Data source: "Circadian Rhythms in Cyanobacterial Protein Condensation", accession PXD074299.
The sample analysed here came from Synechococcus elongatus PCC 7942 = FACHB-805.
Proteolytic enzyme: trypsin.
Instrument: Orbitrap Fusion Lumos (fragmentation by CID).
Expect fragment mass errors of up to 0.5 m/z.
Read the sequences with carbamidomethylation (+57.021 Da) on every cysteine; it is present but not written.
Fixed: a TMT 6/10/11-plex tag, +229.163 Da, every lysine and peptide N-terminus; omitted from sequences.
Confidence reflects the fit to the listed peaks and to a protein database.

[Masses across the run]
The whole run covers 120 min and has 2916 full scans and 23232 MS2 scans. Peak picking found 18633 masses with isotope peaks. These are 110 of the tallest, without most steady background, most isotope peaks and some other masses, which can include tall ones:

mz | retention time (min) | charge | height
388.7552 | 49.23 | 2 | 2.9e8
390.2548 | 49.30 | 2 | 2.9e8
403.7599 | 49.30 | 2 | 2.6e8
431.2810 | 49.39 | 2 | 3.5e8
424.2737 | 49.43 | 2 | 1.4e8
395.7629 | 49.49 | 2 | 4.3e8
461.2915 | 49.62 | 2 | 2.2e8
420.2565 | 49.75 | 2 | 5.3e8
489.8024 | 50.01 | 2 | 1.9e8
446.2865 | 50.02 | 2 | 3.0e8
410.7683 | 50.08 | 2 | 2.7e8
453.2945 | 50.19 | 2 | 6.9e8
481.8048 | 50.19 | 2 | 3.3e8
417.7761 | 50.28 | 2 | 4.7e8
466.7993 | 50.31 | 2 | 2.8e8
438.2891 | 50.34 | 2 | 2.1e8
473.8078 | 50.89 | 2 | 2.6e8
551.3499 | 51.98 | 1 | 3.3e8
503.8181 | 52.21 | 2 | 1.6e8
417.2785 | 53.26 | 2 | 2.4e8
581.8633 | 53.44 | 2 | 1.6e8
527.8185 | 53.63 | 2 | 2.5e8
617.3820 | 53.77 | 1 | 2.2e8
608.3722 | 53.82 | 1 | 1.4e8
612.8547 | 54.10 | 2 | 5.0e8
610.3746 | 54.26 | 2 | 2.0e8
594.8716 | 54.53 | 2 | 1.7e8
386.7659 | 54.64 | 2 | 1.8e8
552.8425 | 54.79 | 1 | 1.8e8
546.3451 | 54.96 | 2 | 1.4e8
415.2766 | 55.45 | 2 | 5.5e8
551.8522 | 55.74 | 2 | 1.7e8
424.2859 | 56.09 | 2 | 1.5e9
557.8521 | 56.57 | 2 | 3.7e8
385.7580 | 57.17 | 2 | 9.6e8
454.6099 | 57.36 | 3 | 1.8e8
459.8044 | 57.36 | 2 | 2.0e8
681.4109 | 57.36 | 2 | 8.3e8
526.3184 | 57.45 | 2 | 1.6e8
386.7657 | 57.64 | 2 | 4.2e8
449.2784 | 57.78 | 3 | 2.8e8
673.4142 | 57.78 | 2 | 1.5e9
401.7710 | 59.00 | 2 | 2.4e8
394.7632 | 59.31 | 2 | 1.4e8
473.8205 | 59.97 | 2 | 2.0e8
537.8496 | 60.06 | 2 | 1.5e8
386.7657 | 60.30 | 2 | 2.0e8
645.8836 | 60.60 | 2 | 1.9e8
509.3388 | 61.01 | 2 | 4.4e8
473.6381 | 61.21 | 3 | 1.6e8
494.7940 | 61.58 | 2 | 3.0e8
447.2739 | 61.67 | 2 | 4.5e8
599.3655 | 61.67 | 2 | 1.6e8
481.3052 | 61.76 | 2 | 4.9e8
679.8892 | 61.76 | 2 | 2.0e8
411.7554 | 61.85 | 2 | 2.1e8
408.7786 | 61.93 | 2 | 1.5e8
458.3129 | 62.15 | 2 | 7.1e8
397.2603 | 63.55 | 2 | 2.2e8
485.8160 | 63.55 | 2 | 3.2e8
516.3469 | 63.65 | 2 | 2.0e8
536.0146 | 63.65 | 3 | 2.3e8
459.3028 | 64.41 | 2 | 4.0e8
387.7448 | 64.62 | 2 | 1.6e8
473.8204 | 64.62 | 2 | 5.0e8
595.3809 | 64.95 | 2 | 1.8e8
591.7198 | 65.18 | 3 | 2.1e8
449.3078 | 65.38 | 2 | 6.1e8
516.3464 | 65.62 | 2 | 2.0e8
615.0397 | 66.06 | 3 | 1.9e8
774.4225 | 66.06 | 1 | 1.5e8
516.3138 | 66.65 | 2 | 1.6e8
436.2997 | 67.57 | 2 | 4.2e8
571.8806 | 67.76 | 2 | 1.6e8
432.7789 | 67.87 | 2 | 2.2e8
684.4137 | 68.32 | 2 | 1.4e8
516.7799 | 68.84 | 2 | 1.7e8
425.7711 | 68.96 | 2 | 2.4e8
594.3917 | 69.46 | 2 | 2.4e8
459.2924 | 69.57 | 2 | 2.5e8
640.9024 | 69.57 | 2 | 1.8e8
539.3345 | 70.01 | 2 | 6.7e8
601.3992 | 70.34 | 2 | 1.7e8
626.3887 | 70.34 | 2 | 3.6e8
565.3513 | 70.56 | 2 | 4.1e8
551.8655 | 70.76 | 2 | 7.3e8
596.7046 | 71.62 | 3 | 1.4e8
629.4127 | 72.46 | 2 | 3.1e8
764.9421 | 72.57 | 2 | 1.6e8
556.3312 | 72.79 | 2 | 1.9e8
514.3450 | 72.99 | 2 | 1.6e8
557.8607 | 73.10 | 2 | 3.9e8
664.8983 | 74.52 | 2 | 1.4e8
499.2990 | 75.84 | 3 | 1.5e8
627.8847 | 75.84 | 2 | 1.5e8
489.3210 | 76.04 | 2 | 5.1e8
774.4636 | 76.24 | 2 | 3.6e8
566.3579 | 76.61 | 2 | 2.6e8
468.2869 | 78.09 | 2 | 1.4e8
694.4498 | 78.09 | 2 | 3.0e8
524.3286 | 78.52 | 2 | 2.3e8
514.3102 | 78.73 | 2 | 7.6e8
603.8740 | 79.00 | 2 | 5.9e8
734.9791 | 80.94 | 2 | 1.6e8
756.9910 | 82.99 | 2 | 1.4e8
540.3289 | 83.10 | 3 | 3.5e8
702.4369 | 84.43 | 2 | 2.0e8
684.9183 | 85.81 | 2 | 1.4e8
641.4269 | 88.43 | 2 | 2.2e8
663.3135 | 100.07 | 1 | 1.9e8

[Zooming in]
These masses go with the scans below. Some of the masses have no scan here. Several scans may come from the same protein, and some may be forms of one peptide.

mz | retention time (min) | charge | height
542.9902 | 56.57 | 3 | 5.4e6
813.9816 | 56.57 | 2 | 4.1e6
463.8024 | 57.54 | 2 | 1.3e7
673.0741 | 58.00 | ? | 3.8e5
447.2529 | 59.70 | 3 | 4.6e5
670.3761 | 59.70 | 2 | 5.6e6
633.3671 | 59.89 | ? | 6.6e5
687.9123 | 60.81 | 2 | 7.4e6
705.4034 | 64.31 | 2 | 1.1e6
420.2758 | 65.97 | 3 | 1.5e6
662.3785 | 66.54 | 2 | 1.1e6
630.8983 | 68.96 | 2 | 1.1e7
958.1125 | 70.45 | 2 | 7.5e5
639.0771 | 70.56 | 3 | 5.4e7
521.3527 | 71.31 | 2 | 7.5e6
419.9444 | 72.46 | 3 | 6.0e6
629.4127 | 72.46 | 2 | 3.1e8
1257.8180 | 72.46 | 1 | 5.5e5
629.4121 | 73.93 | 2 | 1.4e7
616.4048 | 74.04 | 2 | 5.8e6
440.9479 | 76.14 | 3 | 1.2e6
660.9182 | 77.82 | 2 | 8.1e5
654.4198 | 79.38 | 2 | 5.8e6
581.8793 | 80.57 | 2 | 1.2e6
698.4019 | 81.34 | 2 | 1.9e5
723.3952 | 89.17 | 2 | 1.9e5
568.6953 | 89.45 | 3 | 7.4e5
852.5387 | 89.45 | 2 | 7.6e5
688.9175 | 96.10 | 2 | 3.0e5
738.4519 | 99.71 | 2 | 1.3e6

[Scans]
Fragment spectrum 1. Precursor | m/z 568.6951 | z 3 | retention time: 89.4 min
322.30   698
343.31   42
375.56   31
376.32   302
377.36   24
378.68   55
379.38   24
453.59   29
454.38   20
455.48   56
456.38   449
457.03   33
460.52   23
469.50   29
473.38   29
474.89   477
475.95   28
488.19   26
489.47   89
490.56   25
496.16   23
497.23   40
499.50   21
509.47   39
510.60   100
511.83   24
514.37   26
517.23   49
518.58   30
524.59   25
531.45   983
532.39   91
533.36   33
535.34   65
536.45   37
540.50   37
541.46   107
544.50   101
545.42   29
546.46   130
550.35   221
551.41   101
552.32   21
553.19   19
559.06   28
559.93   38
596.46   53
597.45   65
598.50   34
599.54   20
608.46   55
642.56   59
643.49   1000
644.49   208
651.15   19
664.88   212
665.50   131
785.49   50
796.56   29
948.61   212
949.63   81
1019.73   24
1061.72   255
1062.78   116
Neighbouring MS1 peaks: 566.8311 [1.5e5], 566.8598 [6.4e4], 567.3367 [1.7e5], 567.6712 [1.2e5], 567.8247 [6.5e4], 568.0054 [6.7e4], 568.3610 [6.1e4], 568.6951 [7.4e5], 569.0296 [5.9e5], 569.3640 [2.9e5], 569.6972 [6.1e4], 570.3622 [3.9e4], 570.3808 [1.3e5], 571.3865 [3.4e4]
Rank 1: VLTLEYLPGIK (confidence 99%)
Source protein: ABC1 atypical kinase-like domain-containing protein (Synpcc7942_0868, Q31PX1)
Labelled peaks:
ion	m/z
y1	376.32
y2	489.47
y3	546.46
y4	643.49
y4(2+)	322.30
y6(2+)	460.52
b5	785.49
b6	948.61
b6(2+)	474.89
b7	1061.72
b7(2+)	531.45
b9(2+)	608.46
b10(2+)	664.88
y1 M+1	377.36
y2 M+1	490.56
y4 M+1	644.49
b6 M+1	949.63
b7 M+1	1062.78

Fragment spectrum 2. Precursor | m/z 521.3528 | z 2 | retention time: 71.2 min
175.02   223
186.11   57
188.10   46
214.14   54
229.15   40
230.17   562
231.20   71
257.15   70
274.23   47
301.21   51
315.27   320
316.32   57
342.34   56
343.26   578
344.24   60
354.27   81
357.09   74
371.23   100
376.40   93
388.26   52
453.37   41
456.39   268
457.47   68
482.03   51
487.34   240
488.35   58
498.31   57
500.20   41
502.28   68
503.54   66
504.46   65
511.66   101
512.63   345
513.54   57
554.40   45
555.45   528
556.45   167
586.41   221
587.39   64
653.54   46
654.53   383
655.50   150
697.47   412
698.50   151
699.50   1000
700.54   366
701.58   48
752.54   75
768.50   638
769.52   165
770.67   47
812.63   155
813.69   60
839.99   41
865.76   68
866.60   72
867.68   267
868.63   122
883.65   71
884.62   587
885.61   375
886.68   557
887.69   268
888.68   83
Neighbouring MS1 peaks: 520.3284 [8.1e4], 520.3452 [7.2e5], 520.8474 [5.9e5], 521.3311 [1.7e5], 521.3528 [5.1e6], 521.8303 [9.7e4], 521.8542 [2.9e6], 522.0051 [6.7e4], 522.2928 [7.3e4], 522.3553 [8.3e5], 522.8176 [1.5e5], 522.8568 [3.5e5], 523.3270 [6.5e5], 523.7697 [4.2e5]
Rank 1: ILVVNVR (confidence 99%)
Source protein: Phycobiliprotein ApcE (apcE, P28035)
Labelled peaks:
ion	m/z
y1	175.02
y2	274.23
y3	388.26
y4	487.34
y5	586.41
y6	699.50
b1	343.26
b2	456.39
b3	555.45
b4	654.53
b5	768.50
b6	867.68
y2-NH3	257.15
y3-NH3	371.23
a1	315.27
precursor-H2O(2+)	512.63
b2 M+1	457.47
y4 M+1	488.35
b3 M+1	556.45
y5 M+1	587.39
b4 M+1	655.50
y6 M+1	700.54
b5 M+1	769.52
b6 M+1	868.63

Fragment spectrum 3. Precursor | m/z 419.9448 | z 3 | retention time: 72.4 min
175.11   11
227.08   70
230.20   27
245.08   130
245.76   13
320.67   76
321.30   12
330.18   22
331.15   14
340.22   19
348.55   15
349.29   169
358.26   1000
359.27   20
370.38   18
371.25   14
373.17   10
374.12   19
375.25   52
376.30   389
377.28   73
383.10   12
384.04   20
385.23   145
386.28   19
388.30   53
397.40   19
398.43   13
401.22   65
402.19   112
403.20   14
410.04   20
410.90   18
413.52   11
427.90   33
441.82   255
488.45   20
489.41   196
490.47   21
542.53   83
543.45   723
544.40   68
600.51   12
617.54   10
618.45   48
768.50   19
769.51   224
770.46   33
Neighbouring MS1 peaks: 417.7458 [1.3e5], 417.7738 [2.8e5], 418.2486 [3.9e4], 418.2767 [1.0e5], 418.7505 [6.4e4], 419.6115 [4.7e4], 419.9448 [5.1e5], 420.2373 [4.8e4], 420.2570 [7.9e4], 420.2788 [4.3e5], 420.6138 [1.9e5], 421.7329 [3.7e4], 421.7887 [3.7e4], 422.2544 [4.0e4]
Rank 1: LTVPEIK (confidence 98%)
Source protein: Phycobiliprotein ApcE (apcE, P28035)
Labelled peaks:
ion	m/z
y1	376.30
y2	489.41
y2(2+)	245.08
y3	618.45
y4(2+)	358.26
b3	543.45
b4(2+)	320.67
b5	769.51
b5(2+)	385.23
b6(2+)	441.82
y4-H2O(2+)	349.29
y1 M+1	377.28
y2 M+1	490.47
b3 M+1	544.40
b5 M+1	770.46

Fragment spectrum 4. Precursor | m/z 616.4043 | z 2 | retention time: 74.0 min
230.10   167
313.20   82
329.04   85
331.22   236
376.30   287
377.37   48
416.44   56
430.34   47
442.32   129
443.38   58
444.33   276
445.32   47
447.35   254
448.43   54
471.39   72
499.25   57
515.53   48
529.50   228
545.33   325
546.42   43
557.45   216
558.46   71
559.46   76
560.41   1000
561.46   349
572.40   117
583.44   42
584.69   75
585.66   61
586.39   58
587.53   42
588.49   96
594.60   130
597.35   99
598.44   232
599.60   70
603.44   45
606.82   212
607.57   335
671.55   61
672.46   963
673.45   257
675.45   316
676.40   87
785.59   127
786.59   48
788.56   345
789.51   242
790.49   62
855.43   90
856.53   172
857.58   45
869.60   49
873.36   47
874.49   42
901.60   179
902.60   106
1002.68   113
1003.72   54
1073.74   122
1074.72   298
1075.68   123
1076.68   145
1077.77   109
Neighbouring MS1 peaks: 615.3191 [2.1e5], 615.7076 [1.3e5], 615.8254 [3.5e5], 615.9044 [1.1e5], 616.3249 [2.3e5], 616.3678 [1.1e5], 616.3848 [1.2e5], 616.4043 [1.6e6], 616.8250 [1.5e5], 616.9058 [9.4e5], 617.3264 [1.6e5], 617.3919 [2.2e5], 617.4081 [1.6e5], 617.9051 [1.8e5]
Rank 1: TIIDLAK (confidence 99%)
Source protein: Diguanylate cyclase/phosphodiesterase (Synpcc7942_0816, Q31Q21)
Labelled peaks:
ion	m/z
y1	376.30
y2	447.35
y3	560.41
y4	675.45
y5	788.56
y6	901.60
b1	331.22
b2	444.33
b3	557.45
b4	672.46
b5	785.59
b6	856.53
y2-NH3	430.34
a2	416.44
a3	529.50
precursor-H2O(2+)	607.57
y1 M+1	377.37
b2 M+1	445.32
y2 M+1	448.43
b3 M+1	558.46
y3 M+1	561.46
b4 M+1	673.45
y4 M+1	676.40
b5 M+1	786.59
b6 M+1	857.58
y6 M+1	902.60

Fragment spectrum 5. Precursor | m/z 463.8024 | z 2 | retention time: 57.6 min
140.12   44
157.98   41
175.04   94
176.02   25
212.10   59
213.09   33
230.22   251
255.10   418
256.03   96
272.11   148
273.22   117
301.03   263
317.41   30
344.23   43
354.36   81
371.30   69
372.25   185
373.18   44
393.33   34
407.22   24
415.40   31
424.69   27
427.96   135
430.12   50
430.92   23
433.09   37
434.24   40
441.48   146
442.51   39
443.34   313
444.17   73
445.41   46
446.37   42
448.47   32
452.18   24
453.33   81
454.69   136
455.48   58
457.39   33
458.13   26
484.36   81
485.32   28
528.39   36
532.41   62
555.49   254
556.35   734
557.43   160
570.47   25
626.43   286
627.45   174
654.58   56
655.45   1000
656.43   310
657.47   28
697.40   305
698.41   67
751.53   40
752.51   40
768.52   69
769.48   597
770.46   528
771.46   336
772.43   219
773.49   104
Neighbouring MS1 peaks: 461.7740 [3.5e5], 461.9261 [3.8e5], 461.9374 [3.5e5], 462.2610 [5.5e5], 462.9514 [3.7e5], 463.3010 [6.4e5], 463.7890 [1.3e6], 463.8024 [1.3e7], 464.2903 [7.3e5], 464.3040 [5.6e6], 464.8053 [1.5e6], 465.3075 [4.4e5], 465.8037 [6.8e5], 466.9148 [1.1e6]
Rank 1: AAAIVPR (confidence 99%)
Source protein: Probable short chain dehydrogenase (Synpcc7942_2584, Q31K05)
Labelled peaks:
ion	m/z
y1	175.04
y2	272.11
y3	371.30
y4	484.36
y5	555.49
y6	626.43
b1	301.03
b2	372.25
b3	443.34
b4	556.35
b5	655.45
b6	752.51
a2	344.23
a3	415.40
b2-H2O or y3-NH3	354.36
precursor-H2O(2+)	454.69
b2 M+1	373.18
b3 M+1	444.17
y4 M+1	485.32
b4 M+1	557.43
b5 M+1	656.43

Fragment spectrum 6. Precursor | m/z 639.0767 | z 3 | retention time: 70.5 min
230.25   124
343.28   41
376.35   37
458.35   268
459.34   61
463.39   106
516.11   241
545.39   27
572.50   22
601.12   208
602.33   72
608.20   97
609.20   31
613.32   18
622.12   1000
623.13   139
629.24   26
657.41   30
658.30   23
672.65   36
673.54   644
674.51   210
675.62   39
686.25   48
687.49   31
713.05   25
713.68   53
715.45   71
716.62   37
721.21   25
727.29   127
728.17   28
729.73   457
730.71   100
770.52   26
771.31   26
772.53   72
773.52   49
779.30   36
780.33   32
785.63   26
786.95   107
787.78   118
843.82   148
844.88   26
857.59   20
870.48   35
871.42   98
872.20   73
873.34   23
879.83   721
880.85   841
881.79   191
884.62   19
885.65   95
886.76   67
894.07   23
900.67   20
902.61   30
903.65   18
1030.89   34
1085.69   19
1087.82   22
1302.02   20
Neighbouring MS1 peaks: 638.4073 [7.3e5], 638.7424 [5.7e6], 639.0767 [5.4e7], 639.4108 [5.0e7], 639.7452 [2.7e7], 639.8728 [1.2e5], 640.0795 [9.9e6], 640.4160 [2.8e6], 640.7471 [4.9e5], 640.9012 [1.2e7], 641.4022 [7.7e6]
Rank 1: LDSGIGIKPISK (confidence 99%)
Source protein: Isocitrate dehydrogenase [NADP] (Synpcc7942_1719, Q31MH0)
Labelled peaks:
ion	m/z
y1	376.35
y2	463.39
y4	673.54
y5	1030.89
y5(2+)	516.11
y6(2+)	572.50
y7(2+)	601.12
y9(2+)	686.25
y10(2+)	729.73
y11(2+)	786.95
b1	343.28
b2	458.35
b3	545.39
b5	715.45
b6	772.53
b7	885.65
b8(2+)	622.12
b10(2+)	727.29
b11(2+)	770.52
b2 M+1	459.34
y4 M+1	674.51
b5 M+1	716.62
b7 M+1	886.76

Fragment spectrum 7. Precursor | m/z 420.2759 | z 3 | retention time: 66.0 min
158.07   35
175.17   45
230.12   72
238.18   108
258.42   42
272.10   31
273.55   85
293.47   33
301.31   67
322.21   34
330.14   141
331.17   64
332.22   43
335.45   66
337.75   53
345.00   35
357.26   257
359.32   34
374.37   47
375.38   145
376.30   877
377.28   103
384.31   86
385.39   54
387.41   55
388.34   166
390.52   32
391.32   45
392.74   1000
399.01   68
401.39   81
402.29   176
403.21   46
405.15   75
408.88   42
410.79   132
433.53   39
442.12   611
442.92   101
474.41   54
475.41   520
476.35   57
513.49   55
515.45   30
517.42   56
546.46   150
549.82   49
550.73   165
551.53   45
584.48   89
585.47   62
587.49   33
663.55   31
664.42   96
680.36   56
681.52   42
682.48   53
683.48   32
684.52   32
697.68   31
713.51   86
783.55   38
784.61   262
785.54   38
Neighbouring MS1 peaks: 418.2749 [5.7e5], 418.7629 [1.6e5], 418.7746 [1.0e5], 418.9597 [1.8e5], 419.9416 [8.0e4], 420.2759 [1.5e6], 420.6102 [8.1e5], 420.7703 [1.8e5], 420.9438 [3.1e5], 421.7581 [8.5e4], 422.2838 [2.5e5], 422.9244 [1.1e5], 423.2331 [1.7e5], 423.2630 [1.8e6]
Rank 1: IIEQAVK (confidence 99%)
Source protein: Large ribosomal subunit protein uL13 (rplM, Q31L33)
Labelled peaks:
ion	m/z
y1	376.30
y2	475.41
y2(2+)	238.18
y3	546.46
y4(2+)	337.75
y5(2+)	402.29
b4	713.51
b4(2+)	357.26
b5	784.61
b5(2+)	392.74
b6(2+)	442.12
y1-NH3	359.32
y1 M+1	377.28
y2 M+1	476.35

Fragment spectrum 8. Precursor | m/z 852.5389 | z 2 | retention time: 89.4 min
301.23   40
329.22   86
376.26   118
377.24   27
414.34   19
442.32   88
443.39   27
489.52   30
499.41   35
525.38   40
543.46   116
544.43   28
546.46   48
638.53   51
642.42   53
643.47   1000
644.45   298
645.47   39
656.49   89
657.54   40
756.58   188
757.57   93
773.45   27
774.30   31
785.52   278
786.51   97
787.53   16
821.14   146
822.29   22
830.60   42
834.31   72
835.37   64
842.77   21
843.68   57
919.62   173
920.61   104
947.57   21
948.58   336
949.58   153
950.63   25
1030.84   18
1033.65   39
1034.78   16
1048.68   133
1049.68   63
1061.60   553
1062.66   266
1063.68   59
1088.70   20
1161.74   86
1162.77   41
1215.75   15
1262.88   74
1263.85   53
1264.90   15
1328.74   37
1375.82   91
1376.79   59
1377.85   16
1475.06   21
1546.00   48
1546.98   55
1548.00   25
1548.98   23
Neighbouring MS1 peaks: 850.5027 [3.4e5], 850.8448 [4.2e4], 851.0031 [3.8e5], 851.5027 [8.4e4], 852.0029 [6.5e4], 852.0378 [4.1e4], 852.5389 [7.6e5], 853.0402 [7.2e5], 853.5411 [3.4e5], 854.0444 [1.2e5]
The same neutral mass as scan 1, in a different charge state and at about the same time. Recurring here: that scan's b5, b6, b7, y1, y2, y3 and y4.
Rank 1: VLTLEYLPGIK (confidence 99%)
Source protein: ABC1 atypical kinase-like domain-containing protein (Synpcc7942_0868, Q31PX1)
Labelled peaks:
ion	m/z
y1	376.26
y2	489.52
y3	546.46
y4	643.47
y5	756.58
y6	919.62
y7	1048.68
y8	1161.74
y9	1262.88
y10	1375.82
b1	329.22
b2	442.32
b3	543.46
b4	656.49
b5	785.52
b6	948.58
b7	1061.60
b9	1215.75
b10	1328.74
b3-H2O	525.38
b4-H2O	638.53
a1	301.23
a2	414.34
a7	1033.65
precursor-H2O(2+)	843.68
y1 M+1	377.24
b2 M+1	443.39
b3 M+1	544.43
y4 M+1	644.45
b4 M+1	657.54
y5 M+1	757.57
b5 M+1	786.51
y6 M+1	920.61
b6 M+1	949.58
y7 M+1	1049.68
b7 M+1	1062.66
y8 M+1	1162.77
y9 M+1	1263.85
y10 M+1	1376.79

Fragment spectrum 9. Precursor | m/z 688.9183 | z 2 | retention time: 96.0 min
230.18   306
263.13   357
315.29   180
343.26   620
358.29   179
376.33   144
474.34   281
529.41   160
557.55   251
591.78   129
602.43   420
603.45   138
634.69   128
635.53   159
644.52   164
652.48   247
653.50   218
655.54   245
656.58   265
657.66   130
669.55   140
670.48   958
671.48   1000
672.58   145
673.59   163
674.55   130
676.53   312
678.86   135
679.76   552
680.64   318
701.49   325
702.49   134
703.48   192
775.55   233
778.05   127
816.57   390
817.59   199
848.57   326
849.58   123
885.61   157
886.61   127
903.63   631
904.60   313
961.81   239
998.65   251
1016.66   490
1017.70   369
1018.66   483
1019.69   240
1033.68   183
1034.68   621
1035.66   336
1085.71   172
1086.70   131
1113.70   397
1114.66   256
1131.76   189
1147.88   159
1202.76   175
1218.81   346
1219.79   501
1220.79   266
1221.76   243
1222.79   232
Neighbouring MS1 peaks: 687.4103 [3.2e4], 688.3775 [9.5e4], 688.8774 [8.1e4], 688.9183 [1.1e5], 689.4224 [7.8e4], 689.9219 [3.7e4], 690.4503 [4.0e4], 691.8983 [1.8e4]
Rank 1: LMQVFLGIAR (confidence 99%)
Source protein: ABC1 atypical kinase-like domain-containing protein (Synpcc7942_0868, Q31PX1)
Labelled peaks:
ion	m/z
y5	529.41
y6	676.53
y7	775.55
y8	903.63
y9	1034.68
b1	343.26
b2	474.34
b3	602.43
b4	701.49
b5	848.57
b7	1018.66
b8	1131.76
b9	1202.76
y8-H2O	885.61
b8-H2O	1113.70
a1	315.29
a4	673.59
precursor-H2O(2+)	679.76
b3 M+1	603.45
b4 M+1	702.49
b5 M+1	849.58
y8 M+1	904.60
b7 M+1	1019.69
y9 M+1	1035.66
b8-H2O M+1	1114.66

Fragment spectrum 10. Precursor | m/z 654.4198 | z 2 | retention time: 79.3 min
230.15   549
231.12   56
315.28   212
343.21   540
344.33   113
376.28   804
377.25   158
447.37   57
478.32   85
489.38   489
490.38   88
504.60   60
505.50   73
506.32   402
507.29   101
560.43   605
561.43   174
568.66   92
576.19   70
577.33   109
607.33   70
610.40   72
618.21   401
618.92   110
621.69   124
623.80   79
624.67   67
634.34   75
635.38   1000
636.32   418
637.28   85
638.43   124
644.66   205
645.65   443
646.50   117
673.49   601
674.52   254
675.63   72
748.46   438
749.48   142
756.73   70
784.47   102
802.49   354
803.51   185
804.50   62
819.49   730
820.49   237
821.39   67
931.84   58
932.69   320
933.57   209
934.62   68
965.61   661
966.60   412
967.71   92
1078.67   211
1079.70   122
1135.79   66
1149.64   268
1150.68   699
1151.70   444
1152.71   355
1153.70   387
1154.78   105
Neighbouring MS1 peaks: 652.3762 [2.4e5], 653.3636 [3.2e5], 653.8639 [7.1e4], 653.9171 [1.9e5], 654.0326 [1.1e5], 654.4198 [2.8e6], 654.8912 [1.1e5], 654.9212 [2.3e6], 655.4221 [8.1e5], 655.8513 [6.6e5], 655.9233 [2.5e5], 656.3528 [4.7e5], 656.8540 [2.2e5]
Rank 1: LYELAIK (confidence 99%)
Source protein: Prolyl 4-hydroxylase, alpha subunit (SEA0046, Q8GIS6)
Labelled peaks:
ion	m/z
y1	376.28
y2	489.38
y3	560.43
y4	673.49
y5	802.49
y6	965.61
b1	343.21
b2	506.32
b3	635.38
b4	748.46
b5	819.49
b6	932.69
y5-H2O	784.47
a1	315.28
a2	478.32
a3	607.33
precursor-H2O(2+)	645.65
y1 M+1	377.25
y2 M+1	490.38
b2 M+1	507.29
y3 M+1	561.43
b3 M+1	636.32
y4 M+1	674.52
b4 M+1	749.48
y5 M+1	803.51
b5 M+1	820.49
b6 M+1	933.57
y6 M+1	966.60

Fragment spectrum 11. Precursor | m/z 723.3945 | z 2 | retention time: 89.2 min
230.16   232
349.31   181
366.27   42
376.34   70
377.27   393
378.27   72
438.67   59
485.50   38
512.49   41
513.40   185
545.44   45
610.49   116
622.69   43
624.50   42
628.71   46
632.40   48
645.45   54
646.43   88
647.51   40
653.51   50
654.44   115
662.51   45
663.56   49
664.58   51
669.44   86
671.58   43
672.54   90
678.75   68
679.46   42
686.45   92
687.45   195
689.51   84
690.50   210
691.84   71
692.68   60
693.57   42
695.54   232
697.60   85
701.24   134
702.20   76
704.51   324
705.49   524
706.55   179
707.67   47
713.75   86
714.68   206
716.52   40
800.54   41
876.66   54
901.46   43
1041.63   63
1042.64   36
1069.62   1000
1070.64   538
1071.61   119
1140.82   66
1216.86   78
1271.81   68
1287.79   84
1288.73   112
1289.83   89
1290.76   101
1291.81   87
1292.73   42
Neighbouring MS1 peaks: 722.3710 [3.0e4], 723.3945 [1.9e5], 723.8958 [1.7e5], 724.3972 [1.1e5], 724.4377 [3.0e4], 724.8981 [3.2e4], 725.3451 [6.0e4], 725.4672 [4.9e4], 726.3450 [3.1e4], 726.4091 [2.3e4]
Rank 1: FPATFTFVMR (confidence 99%)
Source protein: ABC1 atypical kinase-like domain-containing protein (Synpcc7942_0868, Q31PX1)
Labelled peaks:
ion	m/z
y5	653.51
y6	800.54
y7	901.46
y9	1069.62
b1	377.27
b3	545.44
b4	646.43
b7	1041.63
b8	1140.82
b9	1271.81
b6-H2O	876.66
a1	349.31
precursor-H2O(2+)	714.68
b1 M+1	378.27
b4 M+1	647.51
b7 M+1	1042.64
y9 M+1	1070.64

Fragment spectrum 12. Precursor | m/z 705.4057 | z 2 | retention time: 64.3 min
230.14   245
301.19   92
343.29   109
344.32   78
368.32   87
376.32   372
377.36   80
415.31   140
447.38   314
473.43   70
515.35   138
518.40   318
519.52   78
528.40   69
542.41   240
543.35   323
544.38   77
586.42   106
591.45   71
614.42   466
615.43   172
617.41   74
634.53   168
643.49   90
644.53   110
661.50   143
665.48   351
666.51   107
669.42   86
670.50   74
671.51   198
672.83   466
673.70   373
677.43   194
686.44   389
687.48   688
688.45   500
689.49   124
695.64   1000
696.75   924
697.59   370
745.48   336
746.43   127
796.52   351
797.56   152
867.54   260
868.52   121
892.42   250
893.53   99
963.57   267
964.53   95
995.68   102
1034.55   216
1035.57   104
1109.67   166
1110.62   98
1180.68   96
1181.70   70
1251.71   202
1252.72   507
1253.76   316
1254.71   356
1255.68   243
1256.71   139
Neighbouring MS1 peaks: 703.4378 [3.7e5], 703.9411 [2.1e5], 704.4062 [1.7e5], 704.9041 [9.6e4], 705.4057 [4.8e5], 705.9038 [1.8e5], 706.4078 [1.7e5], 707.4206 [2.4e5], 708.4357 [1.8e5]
Rank 1: ANQAMFAAK (confidence 99%)
Source protein: Diguanylate cyclase/phosphodiesterase (Synpcc7942_0816, Q31Q21)
Labelled peaks:
ion	m/z
y1	376.32
y2	447.38
y3	518.40
y4	665.48
y5	796.52
y6	867.54
y7	995.68
y8	1109.67
b1	301.19
b2	415.31
b3	543.35
b4	614.42
b5	745.48
b6	892.42
b7	963.57
b8	1034.55
a3	515.35
a4	586.42
y1 M+1	377.36
y3 M+1	519.52
b3 M+1	544.38
b4 M+1	615.43
y4 M+1	666.51
b5 M+1	746.43
y5 M+1	797.56
y6 M+1	868.52
b6 M+1	893.53
b7 M+1	964.53
b8 M+1	1035.57
y8 M+1	1110.62

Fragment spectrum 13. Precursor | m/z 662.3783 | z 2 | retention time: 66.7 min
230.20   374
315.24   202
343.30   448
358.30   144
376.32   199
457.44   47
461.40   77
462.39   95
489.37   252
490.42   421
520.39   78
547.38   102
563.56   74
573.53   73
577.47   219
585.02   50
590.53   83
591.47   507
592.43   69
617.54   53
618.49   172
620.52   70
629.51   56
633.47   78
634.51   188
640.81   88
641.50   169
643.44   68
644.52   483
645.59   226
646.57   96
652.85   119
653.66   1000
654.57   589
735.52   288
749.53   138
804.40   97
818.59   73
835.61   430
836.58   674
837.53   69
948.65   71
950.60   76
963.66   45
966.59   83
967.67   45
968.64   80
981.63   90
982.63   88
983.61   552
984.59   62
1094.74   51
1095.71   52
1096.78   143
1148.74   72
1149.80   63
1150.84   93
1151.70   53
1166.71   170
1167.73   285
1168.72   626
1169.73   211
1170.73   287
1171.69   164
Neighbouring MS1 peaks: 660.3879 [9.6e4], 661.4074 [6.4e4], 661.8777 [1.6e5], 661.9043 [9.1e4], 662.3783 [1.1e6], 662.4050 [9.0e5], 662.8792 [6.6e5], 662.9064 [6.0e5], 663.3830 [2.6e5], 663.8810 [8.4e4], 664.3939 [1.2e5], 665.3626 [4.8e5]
Rank 1: GAMPAFGSK (confidence 90%)
Source protein: Cytochrome c6 (petJ, P25935)
Labelled peaks:
ion	m/z
y1	376.32
y3	520.39
y6	835.61
y7	966.59
b2	358.30
b3	489.37
b6	804.40
y6-NH3	818.59
a3	461.40
a5	629.51
precursor-H2O(2+)	653.66
y7 M+1	967.67

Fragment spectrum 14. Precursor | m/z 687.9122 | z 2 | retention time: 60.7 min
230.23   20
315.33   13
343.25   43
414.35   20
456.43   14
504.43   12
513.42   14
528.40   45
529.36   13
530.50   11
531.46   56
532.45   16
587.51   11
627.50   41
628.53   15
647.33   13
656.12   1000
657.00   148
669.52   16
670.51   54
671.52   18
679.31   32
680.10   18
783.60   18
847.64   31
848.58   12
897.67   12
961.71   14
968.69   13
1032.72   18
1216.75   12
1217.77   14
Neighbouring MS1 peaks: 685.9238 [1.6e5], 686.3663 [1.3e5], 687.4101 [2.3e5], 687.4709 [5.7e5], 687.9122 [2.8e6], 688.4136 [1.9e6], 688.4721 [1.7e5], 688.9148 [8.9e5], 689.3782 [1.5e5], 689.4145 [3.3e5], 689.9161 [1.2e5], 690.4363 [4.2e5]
Rank 1: IANPVM(ox)QK (confidence 90%)
Source protein: Inner membrane protein-like (Synpcc7942_1617, Q31MS2)
Labelled peaks:
ion	m/z
y2	504.43
y5	847.64
b1	343.25
b2	414.35
b3	528.40
b3 M+1	529.36
y5 M+1	848.58

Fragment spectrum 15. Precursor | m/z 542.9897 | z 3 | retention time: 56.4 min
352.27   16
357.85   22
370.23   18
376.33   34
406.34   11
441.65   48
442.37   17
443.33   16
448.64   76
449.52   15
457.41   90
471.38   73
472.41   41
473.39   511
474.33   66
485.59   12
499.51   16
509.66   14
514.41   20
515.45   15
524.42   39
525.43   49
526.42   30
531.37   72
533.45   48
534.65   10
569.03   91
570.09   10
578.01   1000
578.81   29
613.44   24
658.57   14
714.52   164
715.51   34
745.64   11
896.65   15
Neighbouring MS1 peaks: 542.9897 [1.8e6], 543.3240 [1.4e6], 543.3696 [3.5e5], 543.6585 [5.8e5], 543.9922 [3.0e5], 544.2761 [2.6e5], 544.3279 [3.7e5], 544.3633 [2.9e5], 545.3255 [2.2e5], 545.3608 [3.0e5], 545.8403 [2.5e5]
Rank 1: AAVAATPASNAPK (confidence 99%)
Source protein: Methyl-accepting chemotaxis sensory transducer (Synpcc7942_1015, Q31PH4)
Labelled peaks:
ion	m/z
y1	376.33
y2	473.39
y7(2+)	457.41
b3	471.38
b5	613.44
b6	714.52
b6(2+)	357.85
b11(2+)	578.01
b4-H2O	524.42
b10-H2O(2+)	533.45
b11-H2O(2+)	569.03
a4	514.41
y2 M+1	474.33
b6 M+1	715.51

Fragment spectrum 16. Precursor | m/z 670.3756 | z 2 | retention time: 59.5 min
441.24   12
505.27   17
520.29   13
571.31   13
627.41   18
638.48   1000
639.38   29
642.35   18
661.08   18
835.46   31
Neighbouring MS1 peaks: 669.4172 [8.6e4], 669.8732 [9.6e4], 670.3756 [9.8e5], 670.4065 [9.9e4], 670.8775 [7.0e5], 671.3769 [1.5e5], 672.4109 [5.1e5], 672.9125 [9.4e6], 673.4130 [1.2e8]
Rank 1: GAM(ox)PAFGSK (confidence 90%)
Source protein: Cytochrome c6 (petJ, P25935)
Labelled peaks:
ion	m/z
y3	520.29
y6	835.46

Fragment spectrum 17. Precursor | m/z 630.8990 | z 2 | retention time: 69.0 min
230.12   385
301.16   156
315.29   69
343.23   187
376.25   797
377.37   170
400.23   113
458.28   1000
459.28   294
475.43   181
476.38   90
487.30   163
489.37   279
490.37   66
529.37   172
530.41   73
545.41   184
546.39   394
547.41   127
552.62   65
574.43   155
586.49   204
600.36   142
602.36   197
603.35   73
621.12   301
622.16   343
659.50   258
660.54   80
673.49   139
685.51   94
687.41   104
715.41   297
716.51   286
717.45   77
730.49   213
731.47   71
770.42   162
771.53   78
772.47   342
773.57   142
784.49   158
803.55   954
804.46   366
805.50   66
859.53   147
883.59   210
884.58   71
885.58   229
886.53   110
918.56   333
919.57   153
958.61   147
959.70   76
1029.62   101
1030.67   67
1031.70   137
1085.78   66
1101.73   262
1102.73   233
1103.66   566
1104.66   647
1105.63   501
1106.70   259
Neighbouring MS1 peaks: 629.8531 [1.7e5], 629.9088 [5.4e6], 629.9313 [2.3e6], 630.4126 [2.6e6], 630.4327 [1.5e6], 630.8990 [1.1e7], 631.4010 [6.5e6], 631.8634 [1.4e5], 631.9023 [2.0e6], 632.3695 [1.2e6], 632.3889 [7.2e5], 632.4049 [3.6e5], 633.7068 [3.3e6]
Compared with scan 6, the neutral mass is about 654.42 Da lighter. Shared peaks include that scan's b1, b2, b3, b5, b6, b7 and y1.
Rank 1: LDSGIGIK (confidence 99%)
Source protein: Isocitrate dehydrogenase [NADP] (Synpcc7942_1719, Q31MH0)
Labelled peaks:
ion	m/z
y1	376.25
y2	489.37
y3	546.39
y4	659.50
y5	716.51
y6	803.55
y7	918.56
b1	343.23
b2	458.28
b3	545.41
b4	602.36
b5	715.41
b6	772.47
b7	885.58
y3-NH3	529.37
a1	315.29
a5	687.41
precursor-H2O(2+)	622.16
y1 M+1	377.37
b2 M+1	459.28
y2 M+1	490.37
y3-NH3 M+1	530.41
y3 M+1	547.41
b4 M+1	603.35
y4 M+1	660.54
y5 M+1	717.45
b6 M+1	773.57
y6 M+1	804.46
b7 M+1	886.53
y7 M+1	919.57

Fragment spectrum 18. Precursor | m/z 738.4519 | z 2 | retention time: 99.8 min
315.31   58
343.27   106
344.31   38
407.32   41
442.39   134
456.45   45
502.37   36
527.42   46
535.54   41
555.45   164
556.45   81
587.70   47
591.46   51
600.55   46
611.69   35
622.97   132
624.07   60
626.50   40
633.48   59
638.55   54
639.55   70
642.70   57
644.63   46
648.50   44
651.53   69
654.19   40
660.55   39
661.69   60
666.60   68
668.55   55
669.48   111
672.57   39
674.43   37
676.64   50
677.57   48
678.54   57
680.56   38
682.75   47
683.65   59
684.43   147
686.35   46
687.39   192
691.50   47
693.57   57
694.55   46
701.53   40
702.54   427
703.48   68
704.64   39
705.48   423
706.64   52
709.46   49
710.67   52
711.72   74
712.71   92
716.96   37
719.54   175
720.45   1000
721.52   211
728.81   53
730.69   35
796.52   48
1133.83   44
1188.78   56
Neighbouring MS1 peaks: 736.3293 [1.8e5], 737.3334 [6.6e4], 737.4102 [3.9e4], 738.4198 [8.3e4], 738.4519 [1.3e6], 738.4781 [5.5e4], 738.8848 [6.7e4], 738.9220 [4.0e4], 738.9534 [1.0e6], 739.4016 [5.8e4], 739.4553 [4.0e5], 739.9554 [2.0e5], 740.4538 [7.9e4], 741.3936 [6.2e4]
Rank 1: unassigned

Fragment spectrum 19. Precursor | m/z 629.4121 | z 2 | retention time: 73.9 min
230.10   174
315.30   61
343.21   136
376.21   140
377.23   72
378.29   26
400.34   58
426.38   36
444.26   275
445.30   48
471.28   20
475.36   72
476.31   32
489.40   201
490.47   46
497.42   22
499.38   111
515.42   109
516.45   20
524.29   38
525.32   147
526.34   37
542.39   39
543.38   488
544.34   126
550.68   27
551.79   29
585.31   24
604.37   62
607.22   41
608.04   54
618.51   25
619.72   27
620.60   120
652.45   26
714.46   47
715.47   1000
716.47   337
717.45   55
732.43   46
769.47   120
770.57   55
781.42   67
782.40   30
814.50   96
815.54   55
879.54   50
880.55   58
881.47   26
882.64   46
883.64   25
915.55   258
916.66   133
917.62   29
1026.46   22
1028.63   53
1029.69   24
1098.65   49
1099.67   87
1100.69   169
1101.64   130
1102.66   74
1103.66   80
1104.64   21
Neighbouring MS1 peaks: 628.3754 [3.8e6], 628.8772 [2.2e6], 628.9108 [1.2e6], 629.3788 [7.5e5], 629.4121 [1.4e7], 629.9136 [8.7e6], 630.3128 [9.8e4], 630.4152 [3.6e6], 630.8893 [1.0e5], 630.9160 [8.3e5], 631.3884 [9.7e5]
Same neutral mass as scan 3, in a different charge state, but 2 min later. The peaks in common include scan 3's b3, b5, y1, y2 and y3.
Rank 1: LTVPEIK (confidence 99%)
Source protein: Phycobiliprotein ApcE (apcE, P28035)
Labelled peaks:
ion	m/z
y1	376.21
y2	489.40
y3	618.51
y4	715.47
y5	814.50
y6	915.55
b1	343.21
b2	444.26
b3	543.38
b5	769.47
b6	882.64
y2-H2O	471.28
b2-H2O	426.38
b3-H2O	525.32
a1	315.30
a3	515.42
precursor-H2O(2+)	620.60
b2 M+1	445.30
y2 M+1	490.47
b3 M+1	544.34
y4 M+1	716.47
b5 M+1	770.57
y5 M+1	815.54
b6 M+1	883.64
y6 M+1	916.66

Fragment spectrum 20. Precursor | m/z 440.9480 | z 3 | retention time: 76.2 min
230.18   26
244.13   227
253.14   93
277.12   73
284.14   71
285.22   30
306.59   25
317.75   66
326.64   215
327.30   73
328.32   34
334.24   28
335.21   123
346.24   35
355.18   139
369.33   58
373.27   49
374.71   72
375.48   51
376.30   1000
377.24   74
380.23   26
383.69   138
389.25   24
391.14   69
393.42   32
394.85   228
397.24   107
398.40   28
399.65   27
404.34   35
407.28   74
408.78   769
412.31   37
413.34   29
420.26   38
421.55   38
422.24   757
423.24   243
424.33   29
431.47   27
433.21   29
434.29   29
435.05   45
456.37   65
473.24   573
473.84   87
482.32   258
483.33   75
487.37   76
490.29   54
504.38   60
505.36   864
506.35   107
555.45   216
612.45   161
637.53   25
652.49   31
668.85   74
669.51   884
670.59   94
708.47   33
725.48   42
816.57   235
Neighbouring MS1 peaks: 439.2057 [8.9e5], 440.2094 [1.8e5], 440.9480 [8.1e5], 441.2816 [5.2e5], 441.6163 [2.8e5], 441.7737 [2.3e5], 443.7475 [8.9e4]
Rank 1: LIVGGFEK (confidence 99%)
Source protein: Lysine--tRNA ligase (lysS, Q31KH4)
Labelled peaks:
ion	m/z
y1	376.30
y2	505.36
y2(2+)	253.14
y3	652.49
y4(2+)	355.18
y5(2+)	383.69
b2	456.37
b3	555.45
b4	612.45
b5	669.51
b5(2+)	335.21
b6	816.57
b6(2+)	408.78
b7(2+)	473.24
y2-H2O	487.37
y1 M+1	377.24
y2 M+1	506.35
b5 M+1	670.59

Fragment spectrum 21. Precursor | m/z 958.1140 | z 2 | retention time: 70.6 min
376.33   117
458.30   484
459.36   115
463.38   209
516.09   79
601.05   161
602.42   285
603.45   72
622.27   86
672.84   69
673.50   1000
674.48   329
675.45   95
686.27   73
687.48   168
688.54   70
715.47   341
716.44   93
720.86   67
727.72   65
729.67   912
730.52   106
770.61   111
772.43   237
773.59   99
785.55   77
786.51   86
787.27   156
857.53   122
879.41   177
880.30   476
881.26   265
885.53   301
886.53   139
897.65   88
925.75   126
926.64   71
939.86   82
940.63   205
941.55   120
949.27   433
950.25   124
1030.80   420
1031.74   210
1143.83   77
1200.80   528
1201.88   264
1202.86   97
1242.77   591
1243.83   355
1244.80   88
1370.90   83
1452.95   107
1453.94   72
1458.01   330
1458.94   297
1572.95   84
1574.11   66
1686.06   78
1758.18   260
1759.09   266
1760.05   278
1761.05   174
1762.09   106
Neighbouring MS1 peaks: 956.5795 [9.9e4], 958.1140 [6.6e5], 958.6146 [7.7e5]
The same neutral mass as scan 6, in a different charge state and at about the same time. Shared peaks include that scan's y1, y2, y4, y5, y7(2+), y9(2+), y10(2+) and y11(2+).
Rank 1: LDSGIGIKPISK (confidence 99%)
Source protein: Isocitrate dehydrogenase [NADP] (Synpcc7942_1719, Q31MH0)
Labelled peaks:
ion	m/z
y1	376.33
y2	463.38
y4	673.50
y5	1030.80
y6	1143.83
y7	1200.80
y7(2+)	601.05
y9	1370.90
y9(2+)	686.27
y10	1458.01
y10(2+)	729.67
y11	1572.95
y11(2+)	787.27
b2	458.30
b4	602.42
b5	715.47
b6	772.43
b7	885.53
b8	1242.77
b10	1452.95
b11(2+)	770.61
a5	687.48
a7	857.53
precursor-H2O(2+)	949.27
b2 M+1	459.36
b4 M+1	603.45
y4 M+1	674.48
b5 M+1	716.44
b6 M+1	773.59
b7 M+1	886.53
y5 M+1	1031.74
y7 M+1	1201.88
b8 M+1	1243.83
b10 M+1	1453.94
y10 M+1	1458.94
y11 M+1	1574.11

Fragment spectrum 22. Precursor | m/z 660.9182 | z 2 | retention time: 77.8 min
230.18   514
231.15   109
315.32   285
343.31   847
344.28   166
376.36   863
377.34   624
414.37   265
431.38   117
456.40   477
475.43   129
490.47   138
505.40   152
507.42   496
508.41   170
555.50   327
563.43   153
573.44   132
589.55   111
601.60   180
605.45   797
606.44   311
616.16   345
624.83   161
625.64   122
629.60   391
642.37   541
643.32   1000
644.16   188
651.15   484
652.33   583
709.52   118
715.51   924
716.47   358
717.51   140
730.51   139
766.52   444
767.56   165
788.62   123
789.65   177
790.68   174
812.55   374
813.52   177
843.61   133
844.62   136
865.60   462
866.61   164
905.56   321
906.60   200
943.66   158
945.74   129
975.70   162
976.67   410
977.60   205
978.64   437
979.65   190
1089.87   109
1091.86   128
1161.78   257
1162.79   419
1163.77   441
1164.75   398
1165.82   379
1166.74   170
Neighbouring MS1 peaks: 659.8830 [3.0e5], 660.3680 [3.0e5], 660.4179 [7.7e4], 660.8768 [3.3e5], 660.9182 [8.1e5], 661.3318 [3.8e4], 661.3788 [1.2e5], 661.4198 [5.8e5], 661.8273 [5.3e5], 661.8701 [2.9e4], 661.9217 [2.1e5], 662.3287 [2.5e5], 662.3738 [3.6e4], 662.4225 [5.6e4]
The same neutral mass as scan 20, in a different charge state, but 2 min later. The peaks in common include scan 20's b2, b3, y1 and y2.
Rank 1: LIVGGFEK (confidence 99%)
Source protein: Lysine--tRNA ligase (lysS, Q31KH4)
Labelled peaks:
ion	m/z
y1	376.36
y2	505.40
y4	709.52
y5	766.52
y6	865.60
y7	978.64
b1	343.31
b2	456.40
b3	555.50
b7	945.74
a1	315.32
a6	788.62
y5 M+1	767.56
y6 M+1	866.61
y7 M+1	979.65

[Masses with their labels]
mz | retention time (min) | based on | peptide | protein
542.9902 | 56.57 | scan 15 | AAVAATPASNAPK | Methyl-accepting chemotaxis sensory transducer (Q31PH4)
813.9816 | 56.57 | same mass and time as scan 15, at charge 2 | AAVAATPASNAPK | Methyl-accepting chemotaxis sensory transducer (Q31PH4)
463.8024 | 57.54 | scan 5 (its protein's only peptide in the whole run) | AAAIVPR | Probable short chain dehydrogenase (Q31K05) (rests on one peptide)
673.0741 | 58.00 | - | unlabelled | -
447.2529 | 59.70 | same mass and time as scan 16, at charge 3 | GAM(ox)PAFGSK | petJ
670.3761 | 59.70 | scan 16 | GAM(ox)PAFGSK | petJ
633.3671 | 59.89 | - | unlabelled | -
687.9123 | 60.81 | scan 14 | IANPVM(ox)QK | Inner membrane protein-like (Q31MS2)
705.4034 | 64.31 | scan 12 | ANQAMFAAK | Diguanylate cyclase/phosphodiesterase (Q31Q21)
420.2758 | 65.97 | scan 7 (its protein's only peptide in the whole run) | IIEQAVK | rplM (rests on one peptide)
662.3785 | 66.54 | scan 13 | GAMPAFGSK | petJ
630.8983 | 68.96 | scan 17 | LDSGIGIK | Isocitrate dehydrogenase [NADP] (Q31MH0)
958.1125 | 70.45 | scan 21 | LDSGIGIKPISK | Isocitrate dehydrogenase [NADP] (Q31MH0)
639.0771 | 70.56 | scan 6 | LDSGIGIKPISK | Isocitrate dehydrogenase [NADP] (Q31MH0)
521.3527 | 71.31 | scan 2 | ILVVNVR | apcE
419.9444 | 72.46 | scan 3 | LTVPEIK | apcE
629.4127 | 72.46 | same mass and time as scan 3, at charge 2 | LTVPEIK | apcE
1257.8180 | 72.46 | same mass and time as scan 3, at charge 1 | LTVPEIK | apcE
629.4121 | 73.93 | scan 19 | LTVPEIK | apcE
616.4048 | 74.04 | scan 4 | TIIDLAK | Diguanylate cyclase/phosphodiesterase (Q31Q21)
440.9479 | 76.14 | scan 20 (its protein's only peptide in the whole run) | LIVGGFEK | lysS (rests on one peptide)
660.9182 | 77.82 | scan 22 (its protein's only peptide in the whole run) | LIVGGFEK | lysS (rests on one peptide)
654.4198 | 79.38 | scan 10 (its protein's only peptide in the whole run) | LYELAIK | Prolyl 4-hydroxylase, alpha subunit (Q8GIS6) (rests on one peptide)
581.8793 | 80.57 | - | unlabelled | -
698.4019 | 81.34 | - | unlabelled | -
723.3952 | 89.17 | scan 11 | FPATFTFVMR | ABC1 atypical kinase-like domain-containing protein (Q31PX1)
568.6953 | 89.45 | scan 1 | VLTLEYLPGIK | ABC1 atypical kinase-like domain-containing protein (Q31PX1)
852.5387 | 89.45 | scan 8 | VLTLEYLPGIK | ABC1 atypical kinase-like domain-containing protein (Q31PX1)
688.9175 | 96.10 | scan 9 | LMQVFLGIAR | ABC1 atypical kinase-like domain-containing protein (Q31PX1)
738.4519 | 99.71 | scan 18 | unlabelled | -

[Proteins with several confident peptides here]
- Scans 1, 8, 9 and 11: 3 peptides of ABC1 atypical kinase-like domain-containing protein (Synpcc7942_0868, Q31PX1). These scans cover residues 264-274, 345-354 and 418-427 of its 582 residues.
- Scans 2, 3 and 19: 2 peptides of Phycobiliprotein ApcE (apcE, P28035). These scans cover residues 180-186 and 567-573 of its 705 residues.
- Scans 4 and 12: 2 peptides of Diguanylate cyclase/phosphodiesterase (Synpcc7942_0816, Q31Q21). These scans cover residues 393-401 and 621-627 of its 681 residues.
- Scans 6, 17 and 21: 2 peptides of Isocitrate dehydrogenase [NADP] (Synpcc7942_1719, Q31MH0). These scans cover residues 197-208 of its 475 residues.